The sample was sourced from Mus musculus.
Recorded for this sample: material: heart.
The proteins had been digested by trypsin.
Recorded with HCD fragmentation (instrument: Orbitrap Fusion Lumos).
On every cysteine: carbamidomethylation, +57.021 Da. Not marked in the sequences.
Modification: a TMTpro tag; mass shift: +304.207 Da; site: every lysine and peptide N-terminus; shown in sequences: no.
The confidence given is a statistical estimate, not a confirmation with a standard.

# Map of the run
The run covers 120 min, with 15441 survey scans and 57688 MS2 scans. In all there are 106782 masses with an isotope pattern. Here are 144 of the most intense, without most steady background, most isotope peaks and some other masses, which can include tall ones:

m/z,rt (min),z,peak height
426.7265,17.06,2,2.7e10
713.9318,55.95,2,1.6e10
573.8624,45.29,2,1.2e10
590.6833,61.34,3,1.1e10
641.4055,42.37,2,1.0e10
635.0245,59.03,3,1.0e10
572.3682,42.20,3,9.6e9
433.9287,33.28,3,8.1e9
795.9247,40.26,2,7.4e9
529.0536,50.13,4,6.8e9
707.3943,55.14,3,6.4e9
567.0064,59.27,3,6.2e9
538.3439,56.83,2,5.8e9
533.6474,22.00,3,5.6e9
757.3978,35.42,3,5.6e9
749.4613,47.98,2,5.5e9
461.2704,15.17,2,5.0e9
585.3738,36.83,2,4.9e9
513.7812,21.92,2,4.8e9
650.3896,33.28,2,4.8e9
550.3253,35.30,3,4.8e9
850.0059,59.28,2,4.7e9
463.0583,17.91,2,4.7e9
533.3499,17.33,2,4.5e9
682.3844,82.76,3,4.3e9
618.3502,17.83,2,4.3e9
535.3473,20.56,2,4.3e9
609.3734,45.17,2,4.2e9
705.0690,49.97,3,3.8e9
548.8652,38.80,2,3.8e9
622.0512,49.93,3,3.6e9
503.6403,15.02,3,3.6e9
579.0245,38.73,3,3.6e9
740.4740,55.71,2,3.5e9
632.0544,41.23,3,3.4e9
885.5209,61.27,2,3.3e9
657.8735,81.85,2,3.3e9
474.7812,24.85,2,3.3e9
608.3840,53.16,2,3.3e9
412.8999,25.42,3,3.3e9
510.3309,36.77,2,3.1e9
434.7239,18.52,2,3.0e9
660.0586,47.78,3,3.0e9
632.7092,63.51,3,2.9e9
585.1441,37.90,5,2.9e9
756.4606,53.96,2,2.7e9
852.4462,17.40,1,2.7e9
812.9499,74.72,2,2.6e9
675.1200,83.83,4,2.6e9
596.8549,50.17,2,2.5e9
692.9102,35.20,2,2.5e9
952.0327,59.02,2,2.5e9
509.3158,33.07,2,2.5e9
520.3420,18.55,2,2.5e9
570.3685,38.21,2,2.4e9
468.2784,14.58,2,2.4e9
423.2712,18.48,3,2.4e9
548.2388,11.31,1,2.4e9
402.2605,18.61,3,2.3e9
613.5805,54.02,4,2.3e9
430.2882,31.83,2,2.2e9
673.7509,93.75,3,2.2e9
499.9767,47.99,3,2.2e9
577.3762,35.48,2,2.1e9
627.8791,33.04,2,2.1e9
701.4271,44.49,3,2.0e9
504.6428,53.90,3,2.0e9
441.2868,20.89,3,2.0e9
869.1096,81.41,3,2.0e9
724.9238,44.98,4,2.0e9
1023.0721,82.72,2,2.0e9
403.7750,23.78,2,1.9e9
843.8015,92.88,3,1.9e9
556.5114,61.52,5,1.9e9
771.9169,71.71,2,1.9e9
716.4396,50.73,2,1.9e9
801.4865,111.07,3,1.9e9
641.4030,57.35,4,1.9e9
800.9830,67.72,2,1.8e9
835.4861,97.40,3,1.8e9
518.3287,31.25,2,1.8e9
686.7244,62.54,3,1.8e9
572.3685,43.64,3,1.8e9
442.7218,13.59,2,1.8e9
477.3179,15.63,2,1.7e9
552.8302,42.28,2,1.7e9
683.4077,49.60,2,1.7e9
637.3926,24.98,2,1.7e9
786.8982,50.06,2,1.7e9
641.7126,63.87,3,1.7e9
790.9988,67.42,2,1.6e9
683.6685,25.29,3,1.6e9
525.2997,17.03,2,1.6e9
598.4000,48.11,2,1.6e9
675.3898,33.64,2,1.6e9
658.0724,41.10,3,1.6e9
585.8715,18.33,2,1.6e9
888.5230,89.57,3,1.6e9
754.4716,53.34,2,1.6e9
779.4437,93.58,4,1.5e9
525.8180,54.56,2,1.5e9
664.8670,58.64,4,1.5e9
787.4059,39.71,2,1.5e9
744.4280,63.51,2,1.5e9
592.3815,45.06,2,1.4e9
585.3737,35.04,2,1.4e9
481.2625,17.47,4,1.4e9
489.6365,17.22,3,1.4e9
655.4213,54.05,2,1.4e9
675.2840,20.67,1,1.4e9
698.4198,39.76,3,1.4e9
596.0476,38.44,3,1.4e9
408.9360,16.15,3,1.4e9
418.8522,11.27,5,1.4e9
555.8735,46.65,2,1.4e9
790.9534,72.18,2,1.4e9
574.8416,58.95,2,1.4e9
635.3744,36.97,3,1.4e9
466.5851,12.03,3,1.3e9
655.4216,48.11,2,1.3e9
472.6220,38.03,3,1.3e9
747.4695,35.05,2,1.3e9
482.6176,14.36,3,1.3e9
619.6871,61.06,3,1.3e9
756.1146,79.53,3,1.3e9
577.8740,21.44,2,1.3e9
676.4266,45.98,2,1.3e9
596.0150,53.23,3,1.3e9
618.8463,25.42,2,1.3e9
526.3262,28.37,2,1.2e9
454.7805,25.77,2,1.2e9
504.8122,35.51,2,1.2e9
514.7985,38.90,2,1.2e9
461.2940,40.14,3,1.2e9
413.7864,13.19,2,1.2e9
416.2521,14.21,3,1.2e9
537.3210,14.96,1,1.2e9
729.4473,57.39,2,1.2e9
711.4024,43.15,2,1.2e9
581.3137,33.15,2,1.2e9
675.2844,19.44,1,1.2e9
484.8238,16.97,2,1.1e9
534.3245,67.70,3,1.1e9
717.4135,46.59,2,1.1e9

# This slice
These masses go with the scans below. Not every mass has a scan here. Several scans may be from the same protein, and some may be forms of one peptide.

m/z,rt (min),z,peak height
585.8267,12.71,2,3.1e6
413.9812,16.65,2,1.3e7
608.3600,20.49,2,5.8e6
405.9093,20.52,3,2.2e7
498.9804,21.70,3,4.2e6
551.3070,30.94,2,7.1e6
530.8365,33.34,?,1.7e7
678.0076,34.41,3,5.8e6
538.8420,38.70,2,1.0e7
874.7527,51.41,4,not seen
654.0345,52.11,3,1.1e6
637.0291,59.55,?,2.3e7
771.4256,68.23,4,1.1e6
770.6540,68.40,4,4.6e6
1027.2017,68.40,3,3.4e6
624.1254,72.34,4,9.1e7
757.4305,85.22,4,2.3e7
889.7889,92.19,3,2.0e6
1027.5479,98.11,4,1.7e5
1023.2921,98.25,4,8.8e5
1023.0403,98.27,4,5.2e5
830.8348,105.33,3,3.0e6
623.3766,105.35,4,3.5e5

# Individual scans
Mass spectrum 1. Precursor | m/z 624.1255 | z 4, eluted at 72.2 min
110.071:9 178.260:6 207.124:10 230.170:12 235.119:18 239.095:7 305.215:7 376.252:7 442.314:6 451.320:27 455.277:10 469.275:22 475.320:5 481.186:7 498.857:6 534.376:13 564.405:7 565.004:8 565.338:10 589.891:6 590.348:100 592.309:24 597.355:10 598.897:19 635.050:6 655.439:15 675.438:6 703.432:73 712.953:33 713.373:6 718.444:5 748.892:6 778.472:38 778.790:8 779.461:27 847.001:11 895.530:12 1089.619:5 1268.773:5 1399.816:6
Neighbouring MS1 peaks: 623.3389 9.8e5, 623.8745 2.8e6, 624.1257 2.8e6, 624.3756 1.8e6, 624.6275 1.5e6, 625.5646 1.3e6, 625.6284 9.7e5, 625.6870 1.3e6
Possible sequences:
#1 AVDIPHMDIEALKK selected as M+1 [0.90]
Peaks accounted for: 110.071 imm(H); 207.124 int PH-CO; 235.119 int PH; 305.215 intact tag; 376.252 b1; 442.314 y2++; 451.320 y1; 469.275 b6++; 475.320 b2; 481.186 int PHMD; 498.857 y3++; 534.376 y4++; 565.004 y9+++; 565.338 y9+++ isotope; 589.891 y5-H2O++; 590.348 b3; 592.309 b8++; 597.355 y10+++; 598.897 y5++; 635.050 y11+++; 655.439 y6++; 675.438 a4; 703.432 b4; 712.953 y7++; 713.373 b10++; 748.892 b11++; 778.472 y8++; 847.001 y9++; 895.530 y10++

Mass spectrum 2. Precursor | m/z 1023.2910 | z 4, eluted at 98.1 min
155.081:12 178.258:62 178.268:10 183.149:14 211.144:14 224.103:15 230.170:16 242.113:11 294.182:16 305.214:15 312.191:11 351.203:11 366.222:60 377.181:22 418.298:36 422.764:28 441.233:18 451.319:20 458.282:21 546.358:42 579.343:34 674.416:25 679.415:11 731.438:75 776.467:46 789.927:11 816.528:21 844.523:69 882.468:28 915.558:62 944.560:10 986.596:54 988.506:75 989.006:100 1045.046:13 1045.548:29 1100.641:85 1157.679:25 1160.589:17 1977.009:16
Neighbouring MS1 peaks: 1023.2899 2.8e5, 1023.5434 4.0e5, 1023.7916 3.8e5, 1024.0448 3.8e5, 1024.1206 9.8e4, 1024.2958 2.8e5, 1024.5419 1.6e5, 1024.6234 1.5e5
Possible sequences:
#1 LQQGLAANPSGYGPLTELPDWSFADGRPAPPMK [0.95]
Peaks accounted for: 155.081 int GP; 183.149 int PL-CO; 211.144 int PL; 224.103 int PSG-H2O; 242.113 int PSG; 294.182 int PLT-H2O; 305.214 intact tag; 312.191 int PLT; 418.298 b1; 441.233 int PLTE; 451.319 y1; 546.358 b2; 579.343 y8++; 674.416 b3; 679.415 y3; 731.438 b4; 776.467 y4; 816.528 a5; 844.523 b5; 882.468 y13++; 915.558 b6; 944.560 y6; 986.596 b7; 988.506 y15++; 989.006 y15++ isotope; 1045.046 y16++; 1045.548 y16++ isotope; 1100.641 b8; 1157.679 y8

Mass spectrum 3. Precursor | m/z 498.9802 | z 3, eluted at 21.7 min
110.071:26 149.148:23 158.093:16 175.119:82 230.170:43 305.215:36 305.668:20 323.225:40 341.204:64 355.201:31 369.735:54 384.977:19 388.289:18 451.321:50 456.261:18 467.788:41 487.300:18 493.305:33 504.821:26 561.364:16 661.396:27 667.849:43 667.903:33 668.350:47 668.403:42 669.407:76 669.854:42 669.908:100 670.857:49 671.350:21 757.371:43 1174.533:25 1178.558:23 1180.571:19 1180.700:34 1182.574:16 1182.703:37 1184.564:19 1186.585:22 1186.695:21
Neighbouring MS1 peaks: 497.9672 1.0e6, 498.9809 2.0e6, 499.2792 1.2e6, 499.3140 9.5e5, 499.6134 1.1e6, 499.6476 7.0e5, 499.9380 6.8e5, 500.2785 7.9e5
Possible sequences:
#1 KAAELQAR [0.90]
Peaks accounted for: 158.093 y1-NH3; 175.119 y1; 305.215 intact tag; 487.300 y4; 493.305 parent-NH3+++; 504.821 b4++; 561.364 b5++

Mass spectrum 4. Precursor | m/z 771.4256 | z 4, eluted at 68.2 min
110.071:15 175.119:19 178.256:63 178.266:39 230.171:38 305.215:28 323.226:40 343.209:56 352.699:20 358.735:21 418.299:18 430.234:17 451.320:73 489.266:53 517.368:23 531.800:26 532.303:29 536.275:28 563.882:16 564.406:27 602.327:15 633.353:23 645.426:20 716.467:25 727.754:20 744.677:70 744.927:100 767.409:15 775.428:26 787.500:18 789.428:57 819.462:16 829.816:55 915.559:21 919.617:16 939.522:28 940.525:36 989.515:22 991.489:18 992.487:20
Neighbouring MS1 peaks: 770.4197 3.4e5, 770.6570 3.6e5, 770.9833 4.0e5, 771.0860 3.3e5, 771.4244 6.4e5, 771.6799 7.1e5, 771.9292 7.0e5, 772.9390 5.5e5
Possible sequences: none found

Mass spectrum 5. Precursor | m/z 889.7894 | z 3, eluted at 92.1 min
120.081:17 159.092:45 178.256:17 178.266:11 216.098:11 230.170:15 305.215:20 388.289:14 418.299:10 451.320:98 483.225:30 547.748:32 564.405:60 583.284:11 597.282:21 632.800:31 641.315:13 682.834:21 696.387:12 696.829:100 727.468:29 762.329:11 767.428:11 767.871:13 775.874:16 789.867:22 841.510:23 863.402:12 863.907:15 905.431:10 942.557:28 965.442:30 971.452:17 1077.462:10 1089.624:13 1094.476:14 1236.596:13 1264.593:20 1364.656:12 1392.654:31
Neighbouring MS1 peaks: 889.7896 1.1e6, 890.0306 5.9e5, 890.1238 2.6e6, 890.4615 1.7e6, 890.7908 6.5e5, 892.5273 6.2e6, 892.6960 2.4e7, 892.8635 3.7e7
Possible sequences:
#1 GRDCGDEVAQWFTNYLK [0.99]
Peaks accounted for: 120.081 imm(F); 159.092 imm(W); 216.098 int TN; 305.215 intact tag; 451.320 y1; 483.225 b6++; 547.748 b7++; 564.405 y2; 597.282 b8++; 632.800 b9++; 696.829 b10++; 727.468 y3; 789.867 b11++; 841.510 y4; 863.402 b12++; 863.907 b12++ isotope; 942.557 y5; 965.442 b6; 1077.462 b7-NH3; 1089.624 y6; 1236.596 a9; 1264.593 b9; 1364.656 a10; 1392.654 b10

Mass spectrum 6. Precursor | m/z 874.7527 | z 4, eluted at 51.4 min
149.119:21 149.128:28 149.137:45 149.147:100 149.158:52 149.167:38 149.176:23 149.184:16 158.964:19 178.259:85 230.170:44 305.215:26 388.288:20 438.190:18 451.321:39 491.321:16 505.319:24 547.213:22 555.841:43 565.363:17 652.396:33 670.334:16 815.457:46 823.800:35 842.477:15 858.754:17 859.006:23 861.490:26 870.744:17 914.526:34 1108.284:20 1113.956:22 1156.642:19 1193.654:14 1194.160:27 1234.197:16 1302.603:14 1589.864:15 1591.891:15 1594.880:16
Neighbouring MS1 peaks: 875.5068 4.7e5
Possible sequences:
#1 KNSATPSELNEKQELVYSNK [0.99]
Peaks accounted for: 305.215 intact tag; 451.321 y1; 505.319 b4++; 555.841 b5++; 565.363 y2; 652.396 y3; 815.457 y4; 823.800 b14+++; 859.006 y9++; 861.490 b15+++; 914.526 y5; 1156.642 y7; 1193.654 y15++; 1194.160 y15++ isotope

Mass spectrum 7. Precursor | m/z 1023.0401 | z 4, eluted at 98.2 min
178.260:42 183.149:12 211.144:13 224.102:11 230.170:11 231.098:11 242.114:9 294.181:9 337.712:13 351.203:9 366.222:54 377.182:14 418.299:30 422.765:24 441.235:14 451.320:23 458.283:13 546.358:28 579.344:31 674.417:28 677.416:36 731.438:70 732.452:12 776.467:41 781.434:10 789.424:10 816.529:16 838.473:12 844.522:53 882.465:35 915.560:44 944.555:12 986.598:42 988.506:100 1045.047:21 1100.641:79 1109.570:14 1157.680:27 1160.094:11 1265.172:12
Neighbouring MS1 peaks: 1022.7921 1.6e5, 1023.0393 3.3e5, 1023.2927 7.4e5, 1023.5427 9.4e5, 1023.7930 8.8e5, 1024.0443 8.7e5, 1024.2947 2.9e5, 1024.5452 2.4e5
Possible sequences:
#1 LQQGLAAN[-17.0265]P[+15.9949]SGYGPLTELPDWSFADGRPAPPMK [0.25]
#2 LQQGLAAN[-17.0265]PSGYGP[+15.9949]LTELPDWSFADGRPAPPMK [0.15]
Peaks accounted for, taking the likeliest candidate: 183.149 int PL-CO; 211.144 int PL; 231.098 int TE; 418.299 b1; 441.235 int PLTE; 451.320 y1; 546.358 b2; 579.344 y8++; 674.417 b3; 731.438 b4; 776.467 y4; 789.424 y12++; 816.529 a5; 844.522 b5; 882.465 y13++; 915.560 b6; 944.555 y6; 986.598 b7; 988.506 y15++; 1045.047 y16++; 1109.570 y17++; 1157.680 y8; 1160.094 y18++; 1265.172 y20++

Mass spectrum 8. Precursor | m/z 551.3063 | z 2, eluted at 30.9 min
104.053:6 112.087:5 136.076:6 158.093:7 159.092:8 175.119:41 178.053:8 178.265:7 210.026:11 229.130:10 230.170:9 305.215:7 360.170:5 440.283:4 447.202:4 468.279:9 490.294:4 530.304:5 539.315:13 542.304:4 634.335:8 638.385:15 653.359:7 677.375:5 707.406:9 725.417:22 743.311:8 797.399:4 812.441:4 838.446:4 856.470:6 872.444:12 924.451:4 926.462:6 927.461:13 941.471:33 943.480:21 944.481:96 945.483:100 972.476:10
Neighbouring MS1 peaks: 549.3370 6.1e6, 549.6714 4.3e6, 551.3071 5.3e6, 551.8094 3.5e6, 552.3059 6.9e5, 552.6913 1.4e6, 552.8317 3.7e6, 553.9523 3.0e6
Possible sequences:
#1 YAVSMAR [0.99]
Peaks accounted for: 104.053 imm(M); 112.087 imm(R-NH3); 136.076 imm(Y); 158.093 y1-NH3; 175.119 y1; 229.130 y2-NH3; 305.215 intact tag; 360.170 y3-NH3; 440.283 a1; 447.202 y4-NH3; 468.279 b1; 539.315 b2; 542.304 parent-H2O++; 634.335 y6; 638.385 b3; 707.406 b4-H2O; 725.417 b4; 838.446 b5-H2O

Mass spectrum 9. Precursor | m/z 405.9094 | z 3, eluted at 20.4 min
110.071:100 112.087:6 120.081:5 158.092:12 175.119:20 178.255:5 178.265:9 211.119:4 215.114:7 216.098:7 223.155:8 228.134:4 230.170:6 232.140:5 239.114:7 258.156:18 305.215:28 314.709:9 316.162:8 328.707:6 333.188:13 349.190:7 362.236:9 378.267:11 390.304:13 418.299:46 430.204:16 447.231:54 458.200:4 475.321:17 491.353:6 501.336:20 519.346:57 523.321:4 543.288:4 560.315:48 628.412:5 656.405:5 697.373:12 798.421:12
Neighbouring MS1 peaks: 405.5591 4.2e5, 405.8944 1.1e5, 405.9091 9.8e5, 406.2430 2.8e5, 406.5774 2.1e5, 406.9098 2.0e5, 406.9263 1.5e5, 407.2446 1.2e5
Possible sequences:
#1 LTHINTGR [0.99]
Peaks accounted for: 110.071 imm(H); 112.087 imm(R-NH3); 158.092 y1-NH3; 175.119 y1; 211.119 int TH-CO; 215.114 y2-NH3; 216.098 int NT; 228.134 int IN; 232.140 y2; 239.114 int TH; 305.215 intact tag; 316.162 y3-NH3; 328.707 b3++; 333.188 y3; 349.190 y6++; 390.304 a1; 418.299 b1; 430.204 y4-NH3; 447.231 y4; 491.353 a2; 501.336 b2-H2O; 519.346 b2; 543.288 y5-NH3; 560.315 y5; 628.412 a3; 656.405 b3; 697.373 y6; 798.421 y7

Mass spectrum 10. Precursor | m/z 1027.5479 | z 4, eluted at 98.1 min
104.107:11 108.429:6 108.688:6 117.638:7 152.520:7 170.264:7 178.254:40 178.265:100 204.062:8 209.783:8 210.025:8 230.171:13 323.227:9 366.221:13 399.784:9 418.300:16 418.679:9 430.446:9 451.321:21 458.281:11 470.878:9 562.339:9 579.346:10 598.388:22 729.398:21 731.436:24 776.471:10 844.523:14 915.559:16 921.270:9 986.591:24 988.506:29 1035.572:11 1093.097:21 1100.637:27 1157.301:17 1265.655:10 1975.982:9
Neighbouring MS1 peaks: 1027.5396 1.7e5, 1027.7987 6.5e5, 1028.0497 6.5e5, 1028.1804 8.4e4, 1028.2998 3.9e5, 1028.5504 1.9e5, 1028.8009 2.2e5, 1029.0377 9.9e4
Possible sequences:
#1 LQQGLAANP[+15.9949]SGYGPLTELPDWSFADGRPAPPMK selected as M+1 [0.45]
#2 LQQGLAANPSGYGP[+15.9949]LTELPDWSFADGRPAPPMK selected as M+1 [0.40]
Peaks accounted for, taking the likeliest candidate: 418.300 b1; 451.321 y1; 579.346 y8++; 731.436 b4; 776.471 y4; 844.523 b5; 915.559 b6; 986.591 b7; 988.506 y15++; 1100.637 b8; 1975.982 y15

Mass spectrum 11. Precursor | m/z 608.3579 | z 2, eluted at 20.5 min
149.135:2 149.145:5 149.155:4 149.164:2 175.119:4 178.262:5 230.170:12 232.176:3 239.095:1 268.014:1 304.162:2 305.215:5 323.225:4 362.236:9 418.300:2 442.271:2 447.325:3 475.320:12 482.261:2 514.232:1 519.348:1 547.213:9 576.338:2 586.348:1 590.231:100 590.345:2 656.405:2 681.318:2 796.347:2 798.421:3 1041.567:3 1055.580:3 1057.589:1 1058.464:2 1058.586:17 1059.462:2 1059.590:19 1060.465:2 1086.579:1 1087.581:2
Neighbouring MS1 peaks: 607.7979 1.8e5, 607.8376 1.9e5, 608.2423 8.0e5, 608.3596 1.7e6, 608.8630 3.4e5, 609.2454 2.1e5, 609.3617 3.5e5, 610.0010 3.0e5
The same neutral mass as scan 9, at another charge and at about the same time. The peaks in common include scan 9's b1, b2, b3, y1 and y7.
Possible sequences:
#1 LTHINTGR [0.90]
Peaks accounted for: 175.119 y1; 305.215 intact tag; 418.300 b1; 442.271 b5++; 519.348 b2; 656.405 b3; 798.421 y7

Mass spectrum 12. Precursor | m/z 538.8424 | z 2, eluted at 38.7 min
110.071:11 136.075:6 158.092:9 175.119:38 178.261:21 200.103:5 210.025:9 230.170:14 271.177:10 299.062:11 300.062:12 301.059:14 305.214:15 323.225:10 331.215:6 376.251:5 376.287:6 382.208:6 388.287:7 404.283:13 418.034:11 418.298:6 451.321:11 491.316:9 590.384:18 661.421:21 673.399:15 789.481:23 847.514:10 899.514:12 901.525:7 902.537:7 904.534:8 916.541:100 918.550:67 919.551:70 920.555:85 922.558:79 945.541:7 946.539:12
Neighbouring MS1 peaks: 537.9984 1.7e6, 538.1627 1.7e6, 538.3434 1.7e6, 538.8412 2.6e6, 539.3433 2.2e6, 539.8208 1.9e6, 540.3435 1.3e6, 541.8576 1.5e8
Possible sequences:
#1 VSVAQLR [0.99]
Peaks accounted for: 158.092 y1-NH3; 175.119 y1; 271.177 y2-NH3; 305.214 intact tag; 376.287 a1; 404.283 b1; 491.316 b2; 590.384 b3; 661.421 b4; 673.399 y6; 789.481 b5

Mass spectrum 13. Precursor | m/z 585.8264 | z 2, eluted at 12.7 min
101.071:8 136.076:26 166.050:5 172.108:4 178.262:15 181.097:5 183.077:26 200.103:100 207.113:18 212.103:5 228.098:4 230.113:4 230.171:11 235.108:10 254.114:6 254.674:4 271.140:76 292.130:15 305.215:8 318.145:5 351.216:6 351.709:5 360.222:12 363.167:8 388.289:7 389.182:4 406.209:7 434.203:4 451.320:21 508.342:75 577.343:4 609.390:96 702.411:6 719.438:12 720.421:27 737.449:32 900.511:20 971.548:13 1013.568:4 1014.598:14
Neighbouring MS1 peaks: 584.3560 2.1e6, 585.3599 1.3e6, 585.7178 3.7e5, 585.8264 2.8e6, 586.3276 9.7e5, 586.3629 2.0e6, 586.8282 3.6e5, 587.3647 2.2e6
Possible sequences: unidentified

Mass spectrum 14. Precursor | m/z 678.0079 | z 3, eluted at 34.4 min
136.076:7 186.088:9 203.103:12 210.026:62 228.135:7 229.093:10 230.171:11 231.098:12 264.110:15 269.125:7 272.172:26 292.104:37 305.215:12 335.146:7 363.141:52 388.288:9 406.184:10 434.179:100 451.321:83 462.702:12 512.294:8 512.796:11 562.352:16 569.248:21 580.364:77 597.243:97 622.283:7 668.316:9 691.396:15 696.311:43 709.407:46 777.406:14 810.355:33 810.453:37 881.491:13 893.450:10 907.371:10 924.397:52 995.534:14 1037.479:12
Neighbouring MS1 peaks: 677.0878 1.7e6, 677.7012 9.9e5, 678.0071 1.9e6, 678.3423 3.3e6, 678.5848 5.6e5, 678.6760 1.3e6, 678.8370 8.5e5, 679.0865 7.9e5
Possible sequences: no peptide assigned

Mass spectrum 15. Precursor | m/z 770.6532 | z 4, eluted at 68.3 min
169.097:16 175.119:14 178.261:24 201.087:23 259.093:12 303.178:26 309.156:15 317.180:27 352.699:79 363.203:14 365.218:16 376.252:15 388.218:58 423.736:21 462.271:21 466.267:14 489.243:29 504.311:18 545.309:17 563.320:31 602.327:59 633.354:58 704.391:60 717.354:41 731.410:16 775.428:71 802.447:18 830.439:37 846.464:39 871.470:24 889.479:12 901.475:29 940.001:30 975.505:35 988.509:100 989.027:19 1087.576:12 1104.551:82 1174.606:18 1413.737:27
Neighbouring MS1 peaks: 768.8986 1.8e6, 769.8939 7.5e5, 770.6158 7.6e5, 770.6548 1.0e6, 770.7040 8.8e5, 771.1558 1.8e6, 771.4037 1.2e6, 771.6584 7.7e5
Possible sequences:
#1 AQEAAAEEPPPAVTPAASVSALDLGEQR [0.99]
Peaks accounted for: 169.097 int PA; 175.119 y1; 201.087 int EA; 259.093 int EE; 303.178 y2; 363.203 int PPPA; 365.218 int PPAV; 376.252 b1; 462.271 int PPPAV; 466.267 int PPAVT; 489.243 y4; 504.311 b2; 563.320 int PPPAVT; 602.327 y5; 633.354 b3; 704.391 b4; 717.354 y6; 775.428 b5; 830.439 y7; 846.464 b6; 901.475 y8; 940.001 y19++; 975.505 b7; 988.509 y9; 1087.576 y10; 1104.551 b8; 1174.606 y11; 1413.737 y14

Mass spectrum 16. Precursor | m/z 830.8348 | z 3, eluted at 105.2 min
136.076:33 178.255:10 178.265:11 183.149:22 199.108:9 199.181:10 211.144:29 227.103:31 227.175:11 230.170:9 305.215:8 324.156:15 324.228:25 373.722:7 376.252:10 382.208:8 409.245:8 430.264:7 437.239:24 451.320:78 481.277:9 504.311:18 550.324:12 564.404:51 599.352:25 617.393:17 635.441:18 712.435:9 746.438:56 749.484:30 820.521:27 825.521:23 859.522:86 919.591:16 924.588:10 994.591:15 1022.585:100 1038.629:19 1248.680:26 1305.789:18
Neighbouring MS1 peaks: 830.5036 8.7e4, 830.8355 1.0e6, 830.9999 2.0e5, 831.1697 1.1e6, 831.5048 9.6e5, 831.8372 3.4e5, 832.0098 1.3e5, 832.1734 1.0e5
Possible sequences:
#1 AQLELYPEPLLVANAIK [0.99]
Peaks accounted for: 136.076 imm(Y); 183.149 int PL-CO; 199.108 int PE-CO; 199.181 int LL-CO; 211.144 int PL; 227.103 int PE; 227.175 int LL; 305.215 intact tag; 324.156 int PEP; 324.228 int PLL; 376.252 b1; 437.239 int PEPL; 451.320 y1; 504.311 b2; 550.324 int PEPLL; 564.404 y2; 617.393 b3; 635.441 y3; 746.438 b4; 749.484 y4; 820.521 y5; 859.522 b5; 919.591 y6; 994.591 a6; 1022.585 b6; 1248.680 b8

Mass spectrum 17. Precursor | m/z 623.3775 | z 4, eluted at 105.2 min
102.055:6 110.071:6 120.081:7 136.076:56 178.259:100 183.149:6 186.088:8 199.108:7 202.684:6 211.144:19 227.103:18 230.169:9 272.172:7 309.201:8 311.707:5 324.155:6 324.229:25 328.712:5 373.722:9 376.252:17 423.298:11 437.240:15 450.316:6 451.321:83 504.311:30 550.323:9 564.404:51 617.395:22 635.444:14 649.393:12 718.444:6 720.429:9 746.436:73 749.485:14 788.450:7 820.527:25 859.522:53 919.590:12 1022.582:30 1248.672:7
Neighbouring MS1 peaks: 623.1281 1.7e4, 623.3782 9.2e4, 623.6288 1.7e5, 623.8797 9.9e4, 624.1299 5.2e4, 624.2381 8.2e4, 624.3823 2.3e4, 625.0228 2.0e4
Same neutral mass as scan 16, at another charge and at about the same time. The peaks in common include that scan's b6, b8, y1, y2, y3, y4, y5 and y6.
Possible sequences:
#1 AQLELYPEPLLVANAIK [0.99]
Peaks accounted for: 102.055 imm(E); 136.076 imm(Y); 183.149 int PL-CO; 186.088 int AN; 199.108 int PE-CO; 211.144 int PL; 227.103 int PE; 324.155 int PEP; 324.229 int PLL; 376.252 b1; 423.298 int PLLV; 437.240 int PEPL; 451.321 y1; 504.311 b2; 550.323 int PEPLL; 564.404 y2; 617.395 b3; 635.444 y3; 649.393 int PEPLLV; 718.444 a4; 746.436 b4; 749.485 y4; 820.527 y5; 859.522 b5; 919.590 y6; 1022.582 b6; 1248.672 b8

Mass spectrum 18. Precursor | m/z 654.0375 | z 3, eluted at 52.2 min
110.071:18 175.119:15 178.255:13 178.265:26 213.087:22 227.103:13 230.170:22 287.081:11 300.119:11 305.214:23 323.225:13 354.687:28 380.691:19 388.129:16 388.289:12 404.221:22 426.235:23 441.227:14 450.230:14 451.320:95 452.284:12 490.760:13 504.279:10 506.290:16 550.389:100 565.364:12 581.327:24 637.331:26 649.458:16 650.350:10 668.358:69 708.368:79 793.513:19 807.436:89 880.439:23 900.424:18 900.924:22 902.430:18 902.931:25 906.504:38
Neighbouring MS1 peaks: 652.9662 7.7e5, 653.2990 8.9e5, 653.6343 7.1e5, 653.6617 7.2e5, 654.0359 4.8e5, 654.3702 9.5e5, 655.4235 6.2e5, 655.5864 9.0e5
Possible sequences:
#1 SNMAVVTCGSVVK [0.99]
Peaks accounted for: 305.214 intact tag; 451.320 y1; 506.290 b2; 550.389 y2; 637.331 b3; 649.458 y3; 708.368 b4; 793.513 y5; 807.436 b5; 906.504 b6

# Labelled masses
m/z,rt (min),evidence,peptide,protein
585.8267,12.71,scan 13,not assigned,-
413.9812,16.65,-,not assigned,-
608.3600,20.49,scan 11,LTHINTGR,Sdf2
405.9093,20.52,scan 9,LTHINTGR,Sdf2
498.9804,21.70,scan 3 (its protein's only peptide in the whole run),KAAELQAR,Prpf3 (rests on one peptide)
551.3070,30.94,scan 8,YAVSMAR,Pls3
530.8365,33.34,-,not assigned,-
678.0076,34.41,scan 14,not assigned,-
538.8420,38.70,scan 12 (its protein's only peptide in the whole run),VSVAQLR,Svil (rests on one peptide)
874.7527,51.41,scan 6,KNSATPSELNEKQELVYSNK,Optn
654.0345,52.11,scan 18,SNMAVVTCGSVVK,Sdf2
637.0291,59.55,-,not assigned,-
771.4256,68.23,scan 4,not assigned,-
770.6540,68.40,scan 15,AQEAAAEEPPPAVTPAASVSALDLGEQR,Cenpv
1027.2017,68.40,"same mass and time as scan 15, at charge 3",AQEAAAEEPPPAVTPAASVSALDLGEQR,Cenpv
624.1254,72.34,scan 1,AVDIPHMDIEALKK selected as M+1,Rpl10a
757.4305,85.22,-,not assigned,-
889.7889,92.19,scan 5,GRDCGDEVAQWFTNYLK,Mtarc2
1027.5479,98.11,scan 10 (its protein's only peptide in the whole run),LQQGLAANP[+15.9949]SGYGPLTELPDWSFADGRPAPPMK selected as M+1 (site uncertain),Mrpl52 (rests on one peptide)
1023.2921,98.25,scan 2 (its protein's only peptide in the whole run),LQQGLAANPSGYGPLTELPDWSFADGRPAPPMK,Mrpl52 (rests on one peptide)
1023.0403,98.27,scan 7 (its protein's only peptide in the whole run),LQQGLAAN[-17.0265]P[+15.9949]SGYGPLTELPDWSFADGRPAPPMK (only a guess),"Mrpl52, if the peptide is right (rests on one peptide)"
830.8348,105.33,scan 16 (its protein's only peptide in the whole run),AQLELYPEPLLVANAIK,Hycc1 (rests on one peptide)
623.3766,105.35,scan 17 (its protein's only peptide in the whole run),AQLELYPEPLLVANAIK,Hycc1 (rests on one peptide)

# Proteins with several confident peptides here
- Scans 9, 11 and 18: 2 peptides of Stromal cell-derived factor 2 (Sdf2, Q9DCT5). These scans cover residues 19-31 and 94-101 of its 211 residues.